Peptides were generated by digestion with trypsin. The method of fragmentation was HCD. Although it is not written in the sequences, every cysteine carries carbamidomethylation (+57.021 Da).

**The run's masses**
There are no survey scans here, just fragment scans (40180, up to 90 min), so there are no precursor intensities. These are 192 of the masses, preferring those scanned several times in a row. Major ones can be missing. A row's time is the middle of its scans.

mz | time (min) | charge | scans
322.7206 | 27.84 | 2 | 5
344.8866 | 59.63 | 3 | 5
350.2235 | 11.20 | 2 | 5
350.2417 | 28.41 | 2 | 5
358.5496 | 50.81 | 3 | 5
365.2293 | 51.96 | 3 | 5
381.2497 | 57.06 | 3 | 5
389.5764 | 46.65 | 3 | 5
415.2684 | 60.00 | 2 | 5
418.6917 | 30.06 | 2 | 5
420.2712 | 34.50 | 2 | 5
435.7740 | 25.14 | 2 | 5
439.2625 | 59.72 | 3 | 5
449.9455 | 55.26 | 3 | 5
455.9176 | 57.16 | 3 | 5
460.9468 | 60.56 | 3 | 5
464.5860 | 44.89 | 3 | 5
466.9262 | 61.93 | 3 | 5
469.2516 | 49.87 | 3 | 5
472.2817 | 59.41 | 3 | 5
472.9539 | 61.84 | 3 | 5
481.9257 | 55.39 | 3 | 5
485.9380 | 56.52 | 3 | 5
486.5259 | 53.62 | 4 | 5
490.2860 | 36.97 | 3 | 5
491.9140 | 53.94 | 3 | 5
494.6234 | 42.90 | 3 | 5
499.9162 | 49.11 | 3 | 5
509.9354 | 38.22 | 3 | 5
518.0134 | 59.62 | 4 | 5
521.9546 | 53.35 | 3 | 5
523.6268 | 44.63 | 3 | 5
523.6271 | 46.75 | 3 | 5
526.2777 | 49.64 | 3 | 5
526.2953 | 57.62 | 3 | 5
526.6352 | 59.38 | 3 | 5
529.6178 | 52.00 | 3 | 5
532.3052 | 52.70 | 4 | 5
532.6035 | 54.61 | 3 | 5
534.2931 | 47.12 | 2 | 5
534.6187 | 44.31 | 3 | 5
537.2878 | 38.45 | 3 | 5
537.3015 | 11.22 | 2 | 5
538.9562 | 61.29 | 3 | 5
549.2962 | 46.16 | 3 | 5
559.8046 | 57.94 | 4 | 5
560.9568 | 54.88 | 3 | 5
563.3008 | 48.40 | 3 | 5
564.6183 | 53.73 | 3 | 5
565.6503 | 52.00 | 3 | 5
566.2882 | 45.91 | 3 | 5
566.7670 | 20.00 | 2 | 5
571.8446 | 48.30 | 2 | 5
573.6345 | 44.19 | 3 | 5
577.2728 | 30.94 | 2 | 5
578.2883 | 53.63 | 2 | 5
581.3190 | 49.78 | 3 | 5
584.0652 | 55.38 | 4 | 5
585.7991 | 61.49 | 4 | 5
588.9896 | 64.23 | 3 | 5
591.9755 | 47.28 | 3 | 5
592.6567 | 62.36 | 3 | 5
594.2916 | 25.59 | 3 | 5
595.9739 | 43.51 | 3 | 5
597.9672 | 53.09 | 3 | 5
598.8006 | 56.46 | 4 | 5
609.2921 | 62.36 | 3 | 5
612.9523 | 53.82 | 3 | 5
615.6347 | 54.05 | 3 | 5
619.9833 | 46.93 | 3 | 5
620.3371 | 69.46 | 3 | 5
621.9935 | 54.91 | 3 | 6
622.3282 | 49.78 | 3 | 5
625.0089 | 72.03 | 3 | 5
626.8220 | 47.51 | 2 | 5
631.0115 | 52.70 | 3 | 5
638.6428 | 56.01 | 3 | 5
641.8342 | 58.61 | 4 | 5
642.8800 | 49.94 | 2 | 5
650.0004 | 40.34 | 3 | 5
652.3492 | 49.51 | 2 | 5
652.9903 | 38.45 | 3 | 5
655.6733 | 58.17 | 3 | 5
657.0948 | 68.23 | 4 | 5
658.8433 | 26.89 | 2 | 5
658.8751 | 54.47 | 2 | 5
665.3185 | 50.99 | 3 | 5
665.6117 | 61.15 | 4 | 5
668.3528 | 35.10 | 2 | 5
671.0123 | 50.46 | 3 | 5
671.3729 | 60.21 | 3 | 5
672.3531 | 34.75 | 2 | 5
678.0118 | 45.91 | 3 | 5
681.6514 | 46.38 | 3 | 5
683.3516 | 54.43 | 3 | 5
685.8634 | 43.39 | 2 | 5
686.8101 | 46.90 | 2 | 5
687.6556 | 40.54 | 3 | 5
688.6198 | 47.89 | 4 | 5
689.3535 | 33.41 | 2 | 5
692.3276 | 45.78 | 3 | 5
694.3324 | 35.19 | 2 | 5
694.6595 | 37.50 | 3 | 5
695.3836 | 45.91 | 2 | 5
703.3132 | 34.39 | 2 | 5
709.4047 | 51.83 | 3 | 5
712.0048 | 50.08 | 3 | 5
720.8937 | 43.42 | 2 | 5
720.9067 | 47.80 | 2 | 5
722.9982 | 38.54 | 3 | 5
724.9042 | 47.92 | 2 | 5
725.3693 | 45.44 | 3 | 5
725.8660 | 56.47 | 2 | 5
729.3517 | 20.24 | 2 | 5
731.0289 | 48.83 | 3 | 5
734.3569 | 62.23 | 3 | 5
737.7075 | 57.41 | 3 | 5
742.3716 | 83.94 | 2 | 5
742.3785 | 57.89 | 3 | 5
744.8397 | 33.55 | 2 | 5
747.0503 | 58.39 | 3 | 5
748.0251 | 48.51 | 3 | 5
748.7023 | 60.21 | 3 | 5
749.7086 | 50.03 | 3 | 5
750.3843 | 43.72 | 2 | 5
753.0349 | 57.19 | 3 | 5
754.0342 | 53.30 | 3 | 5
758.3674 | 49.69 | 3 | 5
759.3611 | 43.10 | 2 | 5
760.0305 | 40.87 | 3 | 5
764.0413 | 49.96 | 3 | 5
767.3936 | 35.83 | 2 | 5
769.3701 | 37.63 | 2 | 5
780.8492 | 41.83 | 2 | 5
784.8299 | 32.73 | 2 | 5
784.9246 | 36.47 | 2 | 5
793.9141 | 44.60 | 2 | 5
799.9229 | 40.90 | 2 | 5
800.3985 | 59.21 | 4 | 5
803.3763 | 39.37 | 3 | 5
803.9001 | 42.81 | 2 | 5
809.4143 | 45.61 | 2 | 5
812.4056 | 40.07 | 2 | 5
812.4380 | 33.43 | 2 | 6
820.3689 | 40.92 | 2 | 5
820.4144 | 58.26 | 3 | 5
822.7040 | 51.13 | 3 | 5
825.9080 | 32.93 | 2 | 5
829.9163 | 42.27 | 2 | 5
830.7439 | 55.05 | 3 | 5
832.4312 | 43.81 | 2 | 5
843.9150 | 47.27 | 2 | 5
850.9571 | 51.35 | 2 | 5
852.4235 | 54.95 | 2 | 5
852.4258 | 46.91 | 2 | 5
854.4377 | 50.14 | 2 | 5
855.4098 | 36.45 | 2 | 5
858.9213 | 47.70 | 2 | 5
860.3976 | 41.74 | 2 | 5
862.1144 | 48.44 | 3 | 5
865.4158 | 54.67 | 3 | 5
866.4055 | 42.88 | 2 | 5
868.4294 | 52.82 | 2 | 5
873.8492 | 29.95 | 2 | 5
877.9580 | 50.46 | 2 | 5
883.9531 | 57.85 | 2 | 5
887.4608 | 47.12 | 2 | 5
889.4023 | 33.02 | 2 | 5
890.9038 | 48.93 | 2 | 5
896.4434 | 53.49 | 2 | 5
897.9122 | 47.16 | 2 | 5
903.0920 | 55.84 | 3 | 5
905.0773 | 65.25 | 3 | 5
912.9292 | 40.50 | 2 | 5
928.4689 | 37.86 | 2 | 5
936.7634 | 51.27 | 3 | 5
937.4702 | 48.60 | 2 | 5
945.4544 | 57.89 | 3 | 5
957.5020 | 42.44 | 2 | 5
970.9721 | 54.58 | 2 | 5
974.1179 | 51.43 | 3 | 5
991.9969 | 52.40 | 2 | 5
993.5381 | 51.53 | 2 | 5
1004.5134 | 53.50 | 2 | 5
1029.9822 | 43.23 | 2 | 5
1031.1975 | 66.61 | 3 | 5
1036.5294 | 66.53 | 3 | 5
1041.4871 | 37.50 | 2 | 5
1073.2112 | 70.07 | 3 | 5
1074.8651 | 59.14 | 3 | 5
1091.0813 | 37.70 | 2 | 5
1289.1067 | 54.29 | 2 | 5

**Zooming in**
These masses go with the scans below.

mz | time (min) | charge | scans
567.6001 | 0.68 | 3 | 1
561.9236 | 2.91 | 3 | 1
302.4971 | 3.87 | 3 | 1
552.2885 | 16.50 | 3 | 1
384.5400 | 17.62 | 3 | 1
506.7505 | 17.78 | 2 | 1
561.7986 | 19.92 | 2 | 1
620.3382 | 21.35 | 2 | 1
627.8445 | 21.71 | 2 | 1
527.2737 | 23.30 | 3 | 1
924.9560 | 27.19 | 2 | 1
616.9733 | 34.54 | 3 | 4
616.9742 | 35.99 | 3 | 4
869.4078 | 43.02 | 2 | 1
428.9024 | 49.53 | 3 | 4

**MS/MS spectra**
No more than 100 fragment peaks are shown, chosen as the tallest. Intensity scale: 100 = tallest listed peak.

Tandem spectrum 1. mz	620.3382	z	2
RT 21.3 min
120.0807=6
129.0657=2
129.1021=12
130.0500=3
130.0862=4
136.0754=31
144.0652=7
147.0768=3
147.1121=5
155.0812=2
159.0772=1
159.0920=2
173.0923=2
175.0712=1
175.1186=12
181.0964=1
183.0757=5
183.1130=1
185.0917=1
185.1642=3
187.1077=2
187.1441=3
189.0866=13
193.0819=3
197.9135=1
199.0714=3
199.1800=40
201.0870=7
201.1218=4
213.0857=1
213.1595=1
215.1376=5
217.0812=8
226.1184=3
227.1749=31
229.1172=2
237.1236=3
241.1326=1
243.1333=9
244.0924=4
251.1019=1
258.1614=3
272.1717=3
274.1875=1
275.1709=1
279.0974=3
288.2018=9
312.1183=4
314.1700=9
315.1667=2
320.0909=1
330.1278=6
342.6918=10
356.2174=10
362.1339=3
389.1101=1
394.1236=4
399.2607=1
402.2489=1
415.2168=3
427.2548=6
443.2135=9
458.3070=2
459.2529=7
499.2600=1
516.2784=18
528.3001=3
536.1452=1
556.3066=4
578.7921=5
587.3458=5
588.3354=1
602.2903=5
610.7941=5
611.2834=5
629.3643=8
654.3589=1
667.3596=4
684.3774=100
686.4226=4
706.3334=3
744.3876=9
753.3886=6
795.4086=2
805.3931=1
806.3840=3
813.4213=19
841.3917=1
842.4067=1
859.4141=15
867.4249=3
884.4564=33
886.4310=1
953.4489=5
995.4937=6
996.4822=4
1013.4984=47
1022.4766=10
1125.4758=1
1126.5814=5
Annotated peaks:
mz,ion
175.1186,y1+ +R
274.1875,y2+ +V
402.2489,y4+ +GA
684.3774,y7+ +PAN
342.6918,y7++
813.4213,y8+ +E
884.4564,y9+ +A
1013.4984,y10+ +E
1126.5814,y11+ +L
227.1749,b2+ +IL
356.2174,b3+ +E
427.2548,b4+ +A
499.2600,y5-NH3+
795.4086,y8-H2O+
867.4249,y9-NH3+
995.4937,y10-H2O+
199.1800,a2+
399.2607,a4+
129.0657,int(GA)
173.0923,int(EA-CO)
183.0757,int(EA-H2O)
201.0870,int(EA)
215.1376,int(LE-CO)
243.1333,int(LE)
312.1183,int(EAE-H2O)
314.1700,int(LEA)
330.1278,int(EAE)
443.2135,int(LEAE)
Best match: ILEAEPANGAVR
P(correct): 99%
Probable co-eluting peptide: DTYDDLGPSQK (2+, m/z 619.78): y1+ 147.1121, b2+ 217.0812, y2+ 275.1709, y4+ 459.2529, y5+ 516.2784, y6+ 629.3643, y7+ 744.3876, y8+ 859.4141, y9+ 1022.4766

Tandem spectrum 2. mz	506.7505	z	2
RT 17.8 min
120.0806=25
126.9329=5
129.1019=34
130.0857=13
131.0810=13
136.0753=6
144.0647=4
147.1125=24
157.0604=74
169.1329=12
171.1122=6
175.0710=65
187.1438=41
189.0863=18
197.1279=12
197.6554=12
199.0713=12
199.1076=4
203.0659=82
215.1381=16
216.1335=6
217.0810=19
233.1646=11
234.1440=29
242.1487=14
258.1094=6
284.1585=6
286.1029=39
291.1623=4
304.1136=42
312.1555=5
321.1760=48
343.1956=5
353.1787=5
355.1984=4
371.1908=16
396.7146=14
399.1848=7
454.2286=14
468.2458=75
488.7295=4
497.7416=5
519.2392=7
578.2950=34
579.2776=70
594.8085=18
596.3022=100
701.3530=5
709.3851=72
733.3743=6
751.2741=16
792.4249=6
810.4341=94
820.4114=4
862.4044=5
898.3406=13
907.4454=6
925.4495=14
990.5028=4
Annotated peaks:
mz,ion
147.1125,y1+ +K
468.2458,y4+ +ASY
596.3022,y5+ +Q
709.3851,y6+ +L
355.1984,y6++
175.0710,b2+ +SS
304.1136,b3+ +E
129.1019,y1-H2O+
130.0857,y1-NH3+
578.2950,y5-H2O+
579.2776,y5-NH3+
820.4114,y7-H2O+
907.4454,y8-H2O+
454.2286,y8-H2O++
157.0604,b2-H2O+
286.1029,b3-H2O+
399.1848,b4-H2O+
497.7416,prec-H2O++
189.0863,int(SE-CO)
199.0713,int(SE-H2O)
217.0810,int(SE)
242.1487,int(LQ)
353.1787,int(ELQ-H2O)
371.1908,int(ELQ)
136.0753,Y immonium
Best match: SSELQASYK
P(correct): 95%

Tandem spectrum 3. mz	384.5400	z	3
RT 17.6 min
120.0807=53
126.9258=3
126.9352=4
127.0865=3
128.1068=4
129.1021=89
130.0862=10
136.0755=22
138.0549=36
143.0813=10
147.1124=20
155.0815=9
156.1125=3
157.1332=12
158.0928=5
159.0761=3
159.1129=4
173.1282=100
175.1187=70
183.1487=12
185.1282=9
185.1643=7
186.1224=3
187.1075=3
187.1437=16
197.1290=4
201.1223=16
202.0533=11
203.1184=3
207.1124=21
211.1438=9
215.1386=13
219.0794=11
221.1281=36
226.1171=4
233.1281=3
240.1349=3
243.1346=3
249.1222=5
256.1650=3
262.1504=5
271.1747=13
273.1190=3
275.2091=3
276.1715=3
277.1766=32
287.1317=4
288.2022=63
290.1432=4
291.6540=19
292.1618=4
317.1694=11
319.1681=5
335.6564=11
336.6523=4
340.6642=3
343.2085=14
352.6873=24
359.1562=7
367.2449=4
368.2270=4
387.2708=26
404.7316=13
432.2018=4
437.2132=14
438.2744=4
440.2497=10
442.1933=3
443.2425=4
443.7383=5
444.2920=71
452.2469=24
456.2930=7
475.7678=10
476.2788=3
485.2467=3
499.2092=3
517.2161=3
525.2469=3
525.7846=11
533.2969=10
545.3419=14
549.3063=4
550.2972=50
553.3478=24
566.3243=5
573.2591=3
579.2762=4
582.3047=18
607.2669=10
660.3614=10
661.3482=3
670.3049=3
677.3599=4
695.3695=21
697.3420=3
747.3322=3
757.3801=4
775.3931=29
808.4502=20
Annotated peaks:
mz,ion
175.1187,y1+ +R
288.2022,y2+ +L
387.2708,y3+ +V
444.2920,y4+ +G
545.3419,y5+ +T
660.3614,y6+ +D
775.3931,y7+ +D
452.2469,y8++ +K
525.7846,y9++ +F
249.1222,b2+ +TF
607.2669,b5+ +KDD
158.0928,y1-NH3+
271.1747,y2-NH3+
757.3801,y7-H2O+
443.2425,y8-H2O++
443.7383,y8-NH3++
747.3322,b7-H2O+
221.1281,a2+
579.2762,a5+
359.1562,int(KDD)
120.0807,F immonium
Best match: TFKDDTGVLR
P(correct): 99%

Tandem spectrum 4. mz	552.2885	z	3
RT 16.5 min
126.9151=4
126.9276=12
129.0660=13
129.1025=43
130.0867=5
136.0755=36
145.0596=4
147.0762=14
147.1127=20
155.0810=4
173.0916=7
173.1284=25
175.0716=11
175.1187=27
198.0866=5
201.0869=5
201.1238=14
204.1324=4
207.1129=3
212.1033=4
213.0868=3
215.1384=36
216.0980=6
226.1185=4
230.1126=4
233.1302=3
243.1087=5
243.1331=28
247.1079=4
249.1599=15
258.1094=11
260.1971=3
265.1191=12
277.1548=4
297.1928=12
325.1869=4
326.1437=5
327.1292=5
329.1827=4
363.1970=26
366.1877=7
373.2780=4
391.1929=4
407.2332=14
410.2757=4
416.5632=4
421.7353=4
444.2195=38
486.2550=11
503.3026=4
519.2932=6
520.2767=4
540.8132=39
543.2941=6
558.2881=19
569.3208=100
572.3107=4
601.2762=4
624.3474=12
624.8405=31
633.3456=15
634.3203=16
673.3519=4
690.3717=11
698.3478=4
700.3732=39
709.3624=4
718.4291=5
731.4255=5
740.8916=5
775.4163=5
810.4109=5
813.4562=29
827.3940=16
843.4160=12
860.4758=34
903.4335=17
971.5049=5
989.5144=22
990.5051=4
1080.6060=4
Annotated peaks:
mz,ion
175.1187,y1+ +R
444.2195,y4+ +PGD
572.3107,y5+ +K
700.3732,y7+ +GA
813.4562,y8+ +L
407.2332,y8++
1080.6060,y11+ +PGI
540.8132,y11++
569.3208,y12++ +G
633.3456,y13++ +Q
690.3717,y14++ +N
740.8916,y15++ +T
175.0716,b2+ +SS
624.3474,y13-H2O++
624.8405,y13-NH3++
775.4163,y16-H2O++
258.1094,b3-H2O+
147.0762,a2+
212.1033,int(GPG)
297.1928,int(AKP)
325.1869,int(GPGI)
Best match: SSTNQGPGILGAKPGDR
P(correct): 99%

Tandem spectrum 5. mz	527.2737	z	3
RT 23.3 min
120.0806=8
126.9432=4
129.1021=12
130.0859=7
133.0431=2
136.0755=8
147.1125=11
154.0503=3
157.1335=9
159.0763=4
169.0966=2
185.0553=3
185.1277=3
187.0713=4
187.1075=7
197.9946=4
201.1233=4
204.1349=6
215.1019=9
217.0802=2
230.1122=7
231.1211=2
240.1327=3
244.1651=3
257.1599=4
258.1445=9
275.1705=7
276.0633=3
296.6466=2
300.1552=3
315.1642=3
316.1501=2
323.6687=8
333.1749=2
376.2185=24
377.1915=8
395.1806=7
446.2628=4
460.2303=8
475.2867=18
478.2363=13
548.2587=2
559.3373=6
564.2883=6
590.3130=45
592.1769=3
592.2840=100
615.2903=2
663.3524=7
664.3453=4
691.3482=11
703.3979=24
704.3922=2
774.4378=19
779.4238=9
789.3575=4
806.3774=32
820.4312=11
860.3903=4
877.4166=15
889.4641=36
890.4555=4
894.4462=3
Annotated peaks:
mz,ion
147.1125,y1+ +K
275.1705,y2+ +Q
376.2185,y3+ +T
475.2867,y4+ +V
590.3130,y5+ +D
703.3979,y6+ +L
774.4378,y7+ +A
889.4641,y8+ +D
377.1915,b3+ +RGY
478.2363,b4+ +T
592.2840,b5+ +N
296.6466,b5++
691.3482,b6+ +V
806.3774,b7+ +D
877.4166,b8+ +A
129.1021,y1-H2O+
130.0859,y1-NH3+
257.1599,y2-H2O+
258.1445,y2-NH3+
460.2303,b4-H2O+
789.3575,b7-NH3+
395.1806,b7-NH3++
860.3903,b8-NH3+
564.2883,a5+
663.3524,a6+
157.1335,int(AL-CO)
159.0763,int(DA-CO)
185.1277,int(AL)
187.0713,int(DA)
187.1075,int(VD-CO)
201.1233,int(VT)
215.1019,int(VD)
230.1122,int(TQ)
300.1552,int(DAL)
315.1642,int(TNV)
316.1501,int(DVT)
136.0755,Y immonium
Best match: RGYTNVDALDVTQK
P(correct): 99%

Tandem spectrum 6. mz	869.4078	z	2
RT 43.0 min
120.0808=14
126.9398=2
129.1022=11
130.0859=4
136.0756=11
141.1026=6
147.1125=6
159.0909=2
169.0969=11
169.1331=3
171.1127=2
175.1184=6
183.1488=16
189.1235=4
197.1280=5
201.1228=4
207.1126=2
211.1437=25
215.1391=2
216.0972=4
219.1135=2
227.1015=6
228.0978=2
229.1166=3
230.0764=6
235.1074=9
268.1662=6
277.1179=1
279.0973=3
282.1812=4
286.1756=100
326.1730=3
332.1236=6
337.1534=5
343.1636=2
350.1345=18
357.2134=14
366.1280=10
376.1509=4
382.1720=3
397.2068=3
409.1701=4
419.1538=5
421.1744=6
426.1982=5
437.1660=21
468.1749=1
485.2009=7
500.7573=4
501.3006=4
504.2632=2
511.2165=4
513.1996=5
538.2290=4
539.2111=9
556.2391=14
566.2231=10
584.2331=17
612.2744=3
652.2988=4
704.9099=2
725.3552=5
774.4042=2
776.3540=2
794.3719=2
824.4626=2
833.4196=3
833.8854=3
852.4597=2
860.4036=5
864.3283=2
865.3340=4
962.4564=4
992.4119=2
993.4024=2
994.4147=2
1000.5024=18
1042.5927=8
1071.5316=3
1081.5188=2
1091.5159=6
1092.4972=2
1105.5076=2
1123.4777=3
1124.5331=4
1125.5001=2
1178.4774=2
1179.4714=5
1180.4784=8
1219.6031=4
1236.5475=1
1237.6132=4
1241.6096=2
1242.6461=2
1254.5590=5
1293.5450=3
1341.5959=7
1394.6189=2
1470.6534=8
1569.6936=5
Annotated peaks:
mz,ion
147.1125,y1+ +K
504.2632,y4+ +DIE
833.4196,y7+ +SLE
962.4564,y8+ +E
1091.5159,y9+ +E
1254.5590,y10+ +Y
1341.5959,y11+ +S
1470.6534,y12+ +E
1569.6936,y13+ +V
833.8854,y14++ +P
169.0969,b2+ +AP
268.1662,b3+ +V
397.2068,b4+ +E
776.3540,b7+ +SYE
992.4119,b9+ +ES
1105.5076,b10+ +L
129.1022,y1-H2O+
130.0859,y1-NH3+
1236.5475,y10-H2O+
141.1026,a2+
860.4036,prec-H2O++
136.0756,Y immonium
Best match: APVESYEESLEDIEK
P(correct): 99%

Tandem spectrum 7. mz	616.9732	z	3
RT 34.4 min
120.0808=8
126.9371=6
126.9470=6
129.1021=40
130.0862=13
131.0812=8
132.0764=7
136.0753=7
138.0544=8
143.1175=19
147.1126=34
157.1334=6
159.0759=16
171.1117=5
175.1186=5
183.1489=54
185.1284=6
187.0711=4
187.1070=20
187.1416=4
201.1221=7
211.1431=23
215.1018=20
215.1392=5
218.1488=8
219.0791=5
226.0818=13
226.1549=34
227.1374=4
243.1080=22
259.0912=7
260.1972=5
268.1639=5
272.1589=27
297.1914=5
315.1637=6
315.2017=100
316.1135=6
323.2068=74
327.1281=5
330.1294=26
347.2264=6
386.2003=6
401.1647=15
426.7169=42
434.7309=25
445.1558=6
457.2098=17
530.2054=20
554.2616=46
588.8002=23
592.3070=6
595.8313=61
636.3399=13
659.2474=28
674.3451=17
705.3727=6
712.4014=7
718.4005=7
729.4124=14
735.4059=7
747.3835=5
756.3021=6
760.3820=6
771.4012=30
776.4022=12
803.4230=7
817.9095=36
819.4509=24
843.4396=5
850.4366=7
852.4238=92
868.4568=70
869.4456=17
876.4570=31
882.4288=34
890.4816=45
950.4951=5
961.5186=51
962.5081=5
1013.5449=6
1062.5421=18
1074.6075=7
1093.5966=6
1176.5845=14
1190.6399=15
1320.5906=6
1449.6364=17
Annotated peaks:
mz,ion
147.1126,y1+ +K
218.1488,y2+ +A
315.2017,y3+ +P
674.3451,y6+ +PFD
771.4012,y7+ +P
386.2003,y7++
868.4568,y8+ +P
434.7309,y8++
1093.5966,y10+ +PK
1190.6399,y11+ +P
595.8313,y11++
760.3820,y14++ +AEE
817.9095,y15++ +D
215.1018,b2+ +AE[+14.0157]
330.1294,b3+ +D
401.1647,b4+ +A
530.2054,b5+ +E
659.2474,b6+ +E
756.3021,b7+ +P
129.1021,y1-H2O+
130.0862,y1-NH3+
201.1221,y2-NH3+
297.1914,y3-H2O+
850.4366,y8-H2O+
187.1070,a2+
316.1135,int(DAE)
323.2068,int(PPK)
445.1558,int(DAEE)
457.2098,int(PPFD)
554.2616,int(PPPFD)
120.0808,F immonium
Best match: AE[+14.0157]DAEEPPKPPPFDPAK
P(correct): 85%

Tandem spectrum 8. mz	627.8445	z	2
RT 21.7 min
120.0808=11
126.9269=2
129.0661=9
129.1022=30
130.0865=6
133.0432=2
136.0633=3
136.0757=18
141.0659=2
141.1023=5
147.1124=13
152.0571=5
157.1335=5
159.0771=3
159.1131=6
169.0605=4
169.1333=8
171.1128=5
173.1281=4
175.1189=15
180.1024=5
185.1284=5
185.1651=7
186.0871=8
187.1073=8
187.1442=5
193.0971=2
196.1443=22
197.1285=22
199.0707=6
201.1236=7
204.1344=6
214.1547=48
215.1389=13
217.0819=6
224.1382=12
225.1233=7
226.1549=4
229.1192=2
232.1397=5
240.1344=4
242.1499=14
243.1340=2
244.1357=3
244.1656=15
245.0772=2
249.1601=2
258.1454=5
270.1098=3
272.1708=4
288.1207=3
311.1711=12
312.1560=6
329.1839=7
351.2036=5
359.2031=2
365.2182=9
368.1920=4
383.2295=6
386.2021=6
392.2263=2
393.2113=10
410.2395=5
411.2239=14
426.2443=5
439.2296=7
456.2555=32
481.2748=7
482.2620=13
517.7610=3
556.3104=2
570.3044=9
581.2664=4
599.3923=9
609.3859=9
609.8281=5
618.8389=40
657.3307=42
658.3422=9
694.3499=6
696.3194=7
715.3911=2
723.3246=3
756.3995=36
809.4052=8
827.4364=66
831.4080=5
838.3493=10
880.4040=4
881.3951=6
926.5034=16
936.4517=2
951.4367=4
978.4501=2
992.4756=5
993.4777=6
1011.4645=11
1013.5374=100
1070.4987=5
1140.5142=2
Annotated peaks:
mz,ion
175.1189,y1+ +R
359.2031,y3+ +PS
456.2555,y4+ +P
570.3044,y5+ +N
657.3307,y6+ +S
756.3995,y7+ +V
827.4364,y8+ +A
926.5034,y9+ +V
1013.5374,y10+ +S
242.1499,b2+ +QI
329.1839,b3+ +S
439.2296,y4-NH3+
224.1382,b2-H2O+
225.1233,b2-NH3+
311.1711,b3-H2O+
312.1560,b3-NH3+
410.2395,b4-H2O+
411.2239,b4-NH3+
481.2748,b5-H2O+
482.2620,b5-NH3+
214.1547,a2+
618.8389,prec-H2O++
159.1131,int(SV-CO)
171.1128,int(VA)
173.1281,int(IS-CO)
187.1073,int(SV)
201.1236,int(IS)
240.1344,int(SVA-H2O)
258.1454,int(SVA)
Best match: QISVAVSNPPSR
P(correct): 99%

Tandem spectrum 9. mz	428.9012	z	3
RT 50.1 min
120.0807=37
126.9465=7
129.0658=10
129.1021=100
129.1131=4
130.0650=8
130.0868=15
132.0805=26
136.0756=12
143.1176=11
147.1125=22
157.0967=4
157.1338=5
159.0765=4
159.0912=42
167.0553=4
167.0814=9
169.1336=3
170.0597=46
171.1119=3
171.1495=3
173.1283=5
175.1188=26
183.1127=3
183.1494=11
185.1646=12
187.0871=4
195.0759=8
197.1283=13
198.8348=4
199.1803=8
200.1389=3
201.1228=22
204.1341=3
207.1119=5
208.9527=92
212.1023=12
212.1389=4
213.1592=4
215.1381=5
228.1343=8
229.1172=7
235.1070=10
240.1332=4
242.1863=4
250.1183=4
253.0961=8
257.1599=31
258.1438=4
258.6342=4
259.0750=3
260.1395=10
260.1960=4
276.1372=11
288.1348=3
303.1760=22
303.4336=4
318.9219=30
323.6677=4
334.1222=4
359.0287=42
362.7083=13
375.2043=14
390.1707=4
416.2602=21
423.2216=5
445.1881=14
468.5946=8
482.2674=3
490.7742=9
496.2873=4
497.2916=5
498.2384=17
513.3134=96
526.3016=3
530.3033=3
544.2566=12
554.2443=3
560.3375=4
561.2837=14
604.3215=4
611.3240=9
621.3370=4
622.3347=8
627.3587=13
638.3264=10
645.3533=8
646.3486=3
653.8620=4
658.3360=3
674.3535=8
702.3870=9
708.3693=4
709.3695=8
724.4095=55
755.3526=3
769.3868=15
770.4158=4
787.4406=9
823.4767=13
Annotated peaks:
mz,ion
175.1188,y1+ +R
303.1760,y2+ +Q
416.2602,y3+ +L
513.3134,y4+ +P
257.1599,y4++
627.3587,y5+ +N
724.4095,y6+ +P
362.7083,y6++
823.4767,y7+ +V
334.1222,b2+ +WM[+15.9949]
561.2837,b4+ +KV
658.3360,b5+ +P
496.2873,y4-NH3+
445.1881,b3-NH3+
544.2566,b4-NH3+
755.3526,b6-NH3+
423.2216,prec-NH3+++
375.2043,int(M[+15.9949]KV)
129.1131,R immonium
159.0912,W immonium
Best match: WM[+15.9949]KVPNPLQR
P(correct): 99%

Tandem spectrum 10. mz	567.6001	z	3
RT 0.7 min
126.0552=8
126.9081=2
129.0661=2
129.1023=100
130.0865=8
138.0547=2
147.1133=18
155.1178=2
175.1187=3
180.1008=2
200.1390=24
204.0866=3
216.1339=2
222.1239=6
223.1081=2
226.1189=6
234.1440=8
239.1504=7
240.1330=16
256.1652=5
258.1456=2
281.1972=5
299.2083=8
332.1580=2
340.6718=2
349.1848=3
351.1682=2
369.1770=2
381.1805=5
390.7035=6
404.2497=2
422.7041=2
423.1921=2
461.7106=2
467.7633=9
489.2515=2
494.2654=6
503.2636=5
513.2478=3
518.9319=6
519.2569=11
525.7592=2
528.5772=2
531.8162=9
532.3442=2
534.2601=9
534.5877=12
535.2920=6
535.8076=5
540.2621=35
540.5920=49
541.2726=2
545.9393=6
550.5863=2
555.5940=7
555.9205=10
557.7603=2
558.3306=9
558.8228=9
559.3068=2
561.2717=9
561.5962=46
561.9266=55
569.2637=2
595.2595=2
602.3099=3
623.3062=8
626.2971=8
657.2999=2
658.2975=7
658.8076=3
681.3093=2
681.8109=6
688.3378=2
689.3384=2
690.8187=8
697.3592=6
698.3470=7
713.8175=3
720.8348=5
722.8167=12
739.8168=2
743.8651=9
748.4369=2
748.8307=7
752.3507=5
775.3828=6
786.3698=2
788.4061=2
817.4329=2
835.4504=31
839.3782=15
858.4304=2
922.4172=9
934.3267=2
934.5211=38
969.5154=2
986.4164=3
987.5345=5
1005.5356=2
Annotated peaks:
mz,ion
147.1133,y1+ +K
234.1440,y2+ +S
381.1805,y3+ +M[+15.9949]
494.2654,y4+ +L
623.3062,y5+ +E
752.3507,y6+ +E
839.3782,y7+ +S
986.4164,y8+ +M[+15.9949]
557.7603,y9++ +K
658.2975,y11++ +SN
722.8167,y12++ +E
129.1023,y1-H2O+
130.0865,y1-NH3+
216.1339,y2-H2O+
559.3068,y5-CH4SO+
775.3828,y7-CH4SO+
922.4172,y8-CH4SO+
525.7592,y9-CH4SO++
626.2971,y11-CH4SO++
690.8187,y12-CH4SO++
713.8175,y12-H2O++
239.1504,b2-H2O+
240.1330,b2-NH3+
369.1770,b3-NH3+
569.2637,b5-H2O+
697.3592,b6-H2O+
698.3470,b6-NH3+
349.1848,b6-H2O++
422.7041,b7-H2O++
423.1921,b7-NH3++
595.2595,b10-H2O++
561.5962,prec-H2O+++
561.9266,prec-NH3+++
Best match: QKESNKM[+15.9949]SEELM[+15.9949]SK
P(correct): 99%

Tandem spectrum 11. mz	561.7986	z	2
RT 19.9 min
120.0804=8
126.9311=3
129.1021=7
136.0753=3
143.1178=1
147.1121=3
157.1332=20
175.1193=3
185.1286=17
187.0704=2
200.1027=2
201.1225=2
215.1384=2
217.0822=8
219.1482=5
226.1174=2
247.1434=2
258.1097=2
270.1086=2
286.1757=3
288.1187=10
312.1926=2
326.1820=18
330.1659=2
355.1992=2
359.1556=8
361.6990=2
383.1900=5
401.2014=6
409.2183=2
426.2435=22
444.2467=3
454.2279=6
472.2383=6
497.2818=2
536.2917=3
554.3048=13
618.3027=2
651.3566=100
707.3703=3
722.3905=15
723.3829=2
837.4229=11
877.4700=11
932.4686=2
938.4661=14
Annotated peaks:
mz,ion
426.2435,y4+
497.2818,y5+ +A
554.3048,y6+ +G
651.3566,y7+ +P
326.1820,y7++
722.3905,y8+ +A
361.6990,y8++
837.4229,y9+ +D
938.4661,y10+ +T
185.1286,b2+ +AL
286.1757,b3+ +T
401.2014,b4+ +D
472.2383,b5+ +A
409.2183,y4-NH3+
383.1900,b4-H2O+
454.2279,b5-H2O+
157.1332,a2+
444.2467,a5+
187.0704,int(DA)
215.1384,int(LT)
217.0822,int(TD)
226.1174,int(APG)
270.1086,int(TDA-H2O)
288.1187,int(TDA)
330.1659,int(LTD)
536.2917,int(PGAPGR)
Best match: ALTDAPGAPGRP
P(correct): 99%

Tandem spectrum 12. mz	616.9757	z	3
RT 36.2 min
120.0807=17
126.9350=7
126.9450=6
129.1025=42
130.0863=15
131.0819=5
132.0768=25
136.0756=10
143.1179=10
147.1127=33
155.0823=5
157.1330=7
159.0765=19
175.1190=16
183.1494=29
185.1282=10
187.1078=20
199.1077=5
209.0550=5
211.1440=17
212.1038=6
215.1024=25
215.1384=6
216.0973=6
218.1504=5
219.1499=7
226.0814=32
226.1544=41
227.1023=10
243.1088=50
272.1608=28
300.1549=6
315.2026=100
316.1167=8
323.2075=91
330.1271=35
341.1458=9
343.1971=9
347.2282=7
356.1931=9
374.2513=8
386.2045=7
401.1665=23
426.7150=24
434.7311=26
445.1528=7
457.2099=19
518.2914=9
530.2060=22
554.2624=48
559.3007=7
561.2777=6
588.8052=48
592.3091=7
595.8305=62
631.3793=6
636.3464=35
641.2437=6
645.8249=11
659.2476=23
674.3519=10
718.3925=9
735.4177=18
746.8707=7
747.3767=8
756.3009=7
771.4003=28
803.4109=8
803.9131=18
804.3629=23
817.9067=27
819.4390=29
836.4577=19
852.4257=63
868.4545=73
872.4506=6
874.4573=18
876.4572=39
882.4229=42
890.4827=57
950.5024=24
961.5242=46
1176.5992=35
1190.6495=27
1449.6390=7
Same precursor as scan 7, but 2 min later. Shared peaks include scan 7's y6+, y7+, y7++, y8+, y8++, y11+, y11++ and y15++.
Annotated peaks:
mz,ion
147.1127,y1+ +K
218.1504,y2+ +A
315.2026,y3+ +P
674.3519,y6+ +PFD
771.4003,y7+ +P
386.2045,y7++
868.4545,y8+ +P
434.7311,y8++
1190.6495,y11+ +PPK
595.8305,y11++
817.9067,y15++
215.1024,b2+ +AE[+14.0157]
330.1271,b3+ +D
401.1665,b4+ +A
530.2060,b5+ +E
659.2476,b6+ +E
756.3009,b7+ +P
129.1025,y1-H2O+
130.0863,y1-NH3+
641.2437,b6-H2O+
187.1078,a2+
323.2075,int(PPK)
445.1528,int(DAEE)
457.2099,int(PPFD)
554.2624,int(PPPFD)
120.0807,F immonium
Best match: AE[+14.0157]DAEEPPKPPPFDPAK
P(correct): 85%

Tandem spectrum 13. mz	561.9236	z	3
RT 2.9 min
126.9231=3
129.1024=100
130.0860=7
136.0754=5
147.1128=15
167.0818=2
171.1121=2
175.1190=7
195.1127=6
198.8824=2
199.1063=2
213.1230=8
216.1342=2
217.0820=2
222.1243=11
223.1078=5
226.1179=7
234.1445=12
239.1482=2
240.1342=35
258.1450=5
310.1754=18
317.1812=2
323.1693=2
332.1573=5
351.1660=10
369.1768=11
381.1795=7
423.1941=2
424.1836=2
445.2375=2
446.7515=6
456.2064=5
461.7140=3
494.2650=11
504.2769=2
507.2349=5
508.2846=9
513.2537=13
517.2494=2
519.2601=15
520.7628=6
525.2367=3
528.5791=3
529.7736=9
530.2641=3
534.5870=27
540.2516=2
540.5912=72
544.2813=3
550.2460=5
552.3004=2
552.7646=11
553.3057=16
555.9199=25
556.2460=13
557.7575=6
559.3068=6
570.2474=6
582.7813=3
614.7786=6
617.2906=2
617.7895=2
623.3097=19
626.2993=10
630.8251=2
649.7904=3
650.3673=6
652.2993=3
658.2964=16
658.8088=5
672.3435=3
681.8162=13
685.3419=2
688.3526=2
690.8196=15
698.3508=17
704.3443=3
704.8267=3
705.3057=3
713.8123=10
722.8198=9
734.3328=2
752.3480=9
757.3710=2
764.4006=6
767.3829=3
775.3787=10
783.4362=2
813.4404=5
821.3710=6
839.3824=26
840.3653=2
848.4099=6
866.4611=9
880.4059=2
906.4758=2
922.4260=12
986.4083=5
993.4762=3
Compared with scan 10, this peptide measures about 17.03 Da lighter. Shared peaks include scan 10's y4+, y5+, y6+, y7+, y8+, y9++, y11++ and y12++.
Annotated peaks:
mz,ion
147.1128,y1+ +K
234.1445,y2+ +S
381.1795,y3+ +M[+15.9949]
494.2650,y4+ +L
623.3097,y5+ +E
752.3480,y6+ +E
839.3824,y7+ +S
986.4083,y8+ +M[+15.9949]
557.7575,y9++ +K
614.7786,y10++ +N
658.2964,y11++ +S
722.8198,y12++ +E
240.1342,b2+ +[-17.0265]-QK
369.1768,b3+ +E
456.2064,b4+ +S
570.2474,b5+ +N
698.3508,b6+ +K
423.1941,b7++ +M[+15.9949]
652.2993,b11++
129.1024,y1-H2O+
130.0860,y1-NH3+
216.1342,y2-H2O+
317.1812,y3-CH4SO+
559.3068,y5-CH4SO+
688.3526,y6-CH4SO+
734.3328,y6-H2O+
775.3787,y7-CH4SO+
821.3710,y7-H2O+
582.7813,y10-CH4SO++
626.2993,y11-CH4SO++
649.7904,y11-NH3++
690.8196,y12-CH4SO++
713.8123,y12-H2O++
222.1243,b2-H2O+
223.1078,b2-NH3+
351.1660,b3-H2O+
540.5912,prec-CH4SO+++
555.9199,prec-H2O+++
556.2460,prec-NH3+++
Best match: [-17.0265]-QKESNKM[+15.9949]SEELM[+15.9949]SK
P(correct): 99%

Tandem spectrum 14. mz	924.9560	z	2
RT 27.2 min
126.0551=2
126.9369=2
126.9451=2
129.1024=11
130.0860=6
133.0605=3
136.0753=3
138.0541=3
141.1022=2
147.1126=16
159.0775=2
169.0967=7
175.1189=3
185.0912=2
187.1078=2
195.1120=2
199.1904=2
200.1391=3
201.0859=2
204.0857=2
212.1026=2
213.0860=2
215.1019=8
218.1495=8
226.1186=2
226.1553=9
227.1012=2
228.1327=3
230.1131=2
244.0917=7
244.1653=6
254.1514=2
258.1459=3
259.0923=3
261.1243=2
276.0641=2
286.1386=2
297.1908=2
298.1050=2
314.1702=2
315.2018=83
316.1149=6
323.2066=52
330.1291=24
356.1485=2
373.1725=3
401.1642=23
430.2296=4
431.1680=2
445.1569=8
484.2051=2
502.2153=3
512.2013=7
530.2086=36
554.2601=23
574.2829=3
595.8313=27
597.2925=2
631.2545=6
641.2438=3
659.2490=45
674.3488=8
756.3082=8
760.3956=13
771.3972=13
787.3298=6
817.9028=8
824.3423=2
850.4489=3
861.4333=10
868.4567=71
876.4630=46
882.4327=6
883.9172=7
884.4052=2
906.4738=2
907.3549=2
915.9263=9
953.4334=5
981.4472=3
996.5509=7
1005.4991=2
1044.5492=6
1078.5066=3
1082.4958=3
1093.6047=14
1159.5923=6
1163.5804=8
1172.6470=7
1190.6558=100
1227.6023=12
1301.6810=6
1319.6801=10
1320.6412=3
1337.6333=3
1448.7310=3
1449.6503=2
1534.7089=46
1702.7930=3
The same neutral mass as scan 7, at another charge, but 7 min earlier. Shared peaks include scan 7's y6+, y7+, y8+, y10+, y11+, y11++, y14++ and y15++.
Annotated peaks:
mz,ion
147.1126,y1+ +K
218.1495,y2+ +A
315.2018,y3+ +P
430.2296,y4+ +D
674.3488,y6+ +PF
771.3972,y7+ +P
868.4567,y8+ +P
996.5509,y9+ +K
1093.6047,y10+ +P
1190.6558,y11+ +P
595.8313,y11++
1319.6801,y12+ +E
1448.7310,y13+ +E
760.3956,y14++ +A
817.9028,y15++ +D
215.1019,b2+ +AE[+14.0157]
330.1291,b3+ +D
401.1642,b4+ +A
530.2086,b5+ +E
659.2490,b6+ +E
756.3082,b7+ +P
981.4472,b9+ +PK
1078.5066,b10+ +P
1534.7089,b14+
1702.7930,b16+ +PA
129.1024,y1-H2O+
130.0860,y1-NH3+
200.1391,y2-H2O+
297.1908,y3-H2O+
850.4489,y8-H2O+
1172.6470,y11-H2O+
1301.6810,y12-H2O+
512.2013,b5-H2O+
641.2438,b6-H2O+
187.1078,a2+
373.1725,a4+
502.2153,a5+
631.2545,a6+
141.1022,int(PA-CO)
169.0967,int(PA)
185.0912,int(DP-CO)
195.1120,int(PP)
201.0859,int(AE)
213.0860,int(DP)
226.1553,int(PK)
227.1012,int(EP)
259.0923,int(E[+14.0157]D)
298.1050,int(DAE-H2O)
316.1149,int(DAE)
323.2066,int(PPK)
445.1569,int(DAEE)
554.2601,int(PPPFD)
Best match: AE[+14.0157]DAEEPPKPPPFDPAK
P(correct): 80%

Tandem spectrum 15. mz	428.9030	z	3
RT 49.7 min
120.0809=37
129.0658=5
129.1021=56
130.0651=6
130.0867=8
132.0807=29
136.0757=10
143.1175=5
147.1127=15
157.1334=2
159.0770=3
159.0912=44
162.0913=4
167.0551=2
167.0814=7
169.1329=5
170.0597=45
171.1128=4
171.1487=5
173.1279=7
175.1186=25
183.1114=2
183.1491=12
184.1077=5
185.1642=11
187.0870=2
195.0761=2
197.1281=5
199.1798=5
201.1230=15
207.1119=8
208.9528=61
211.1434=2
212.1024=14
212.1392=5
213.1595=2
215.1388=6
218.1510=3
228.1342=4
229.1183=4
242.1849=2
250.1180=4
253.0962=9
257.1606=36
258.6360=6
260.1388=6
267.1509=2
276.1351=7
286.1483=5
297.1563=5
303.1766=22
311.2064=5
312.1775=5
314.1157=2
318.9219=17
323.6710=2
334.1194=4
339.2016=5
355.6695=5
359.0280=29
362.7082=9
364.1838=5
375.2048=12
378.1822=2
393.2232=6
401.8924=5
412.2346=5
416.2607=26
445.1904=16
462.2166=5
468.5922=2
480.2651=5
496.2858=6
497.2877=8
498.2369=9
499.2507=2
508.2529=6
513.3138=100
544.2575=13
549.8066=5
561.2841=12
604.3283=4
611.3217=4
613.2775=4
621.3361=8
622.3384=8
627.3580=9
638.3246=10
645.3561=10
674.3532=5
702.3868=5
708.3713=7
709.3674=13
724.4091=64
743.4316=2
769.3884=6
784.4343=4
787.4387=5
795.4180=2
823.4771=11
Same precursor as scan 9 and at about the same time. Recurring here: that scan's y2+, y3+, y4+, y4++, y5+, y6+, y6++ and y7+.
Annotated peaks:
mz,ion
175.1186,y1+ +R
303.1766,y2+ +Q
416.2607,y3+ +L
513.3138,y4+ +P
257.1606,y4++
627.3580,y5+ +N
724.4091,y6+ +P
362.7082,y6++
823.4771,y7+ +V
549.8066,y9++ +M[+15.9949]K
334.1194,b2+ +WM[+15.9949]
462.2166,b3+ +K
561.2841,b4+ +V
286.1483,y2-NH3+
496.2858,y4-NH3+
445.1904,b3-NH3+
497.2877,b4-CH4SO+
544.2575,b4-NH3+
378.1822,b6-NH3++
339.2016,int(PLQ)
375.2048,int(M[+15.9949]KV)
159.0912,W immonium
Best match: WM[+15.9949]KVPNPLQR
P(correct): 99%

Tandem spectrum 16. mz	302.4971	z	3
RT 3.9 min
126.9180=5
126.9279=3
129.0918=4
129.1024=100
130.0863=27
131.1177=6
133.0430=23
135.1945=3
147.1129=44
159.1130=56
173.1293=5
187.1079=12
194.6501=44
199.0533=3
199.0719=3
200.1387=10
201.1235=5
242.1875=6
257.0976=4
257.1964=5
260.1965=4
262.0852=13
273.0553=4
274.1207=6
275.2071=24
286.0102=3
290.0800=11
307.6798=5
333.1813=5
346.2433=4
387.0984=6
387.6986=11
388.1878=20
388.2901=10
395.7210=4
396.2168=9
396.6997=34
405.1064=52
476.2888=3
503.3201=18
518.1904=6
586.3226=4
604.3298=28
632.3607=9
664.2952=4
Annotated peaks:
mz,ion
147.1129,y1+ +K
275.2071,y2+ +K
388.2901,y3+ +L
194.6501,y3++
503.3201,y4+ +D
632.3607,y5+ +E
396.6997,y6++ +C
274.1207,b2+ +IC
518.1904,b4+ +ED
129.1024,y1-H2O+
130.0863,y1-NH3+
257.1964,y2-H2O+
307.6798,y5-H2O++
387.6986,y6-H2O++
388.1878,y6-NH3++
387.0984,int(CED-H2O)
405.1064,int(CED)
133.0430,C(cam) immonium
Best match: ICEDLKK
P(correct): 99%

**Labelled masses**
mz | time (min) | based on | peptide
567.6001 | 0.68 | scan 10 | QKESNKM[+15.9949]SEELM[+15.9949]SK
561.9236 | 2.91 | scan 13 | [-17.0265]-QKESNKM[+15.9949]SEELM[+15.9949]SK
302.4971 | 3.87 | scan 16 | ICEDLKK
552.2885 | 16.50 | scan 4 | SSTNQGPGILGAKPGDR
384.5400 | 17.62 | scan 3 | TFKDDTGVLR
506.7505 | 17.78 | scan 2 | SSELQASYK
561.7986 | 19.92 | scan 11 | ALTDAPGAPGRP
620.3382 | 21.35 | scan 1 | ILEAEPANGAVR
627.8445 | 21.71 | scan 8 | QISVAVSNPPSR
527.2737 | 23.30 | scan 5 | RGYTNVDALDVTQK
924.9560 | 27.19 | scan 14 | AE[+14.0157]DAEEPPKPPPFDPAK (uncertain)
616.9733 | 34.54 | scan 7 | AE[+14.0157]DAEEPPKPPPFDPAK
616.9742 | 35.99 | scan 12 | AE[+14.0157]DAEEPPKPPPFDPAK
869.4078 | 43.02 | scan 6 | APVESYEESLEDIEK
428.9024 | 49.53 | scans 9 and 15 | WM[+15.9949]KVPNPLQR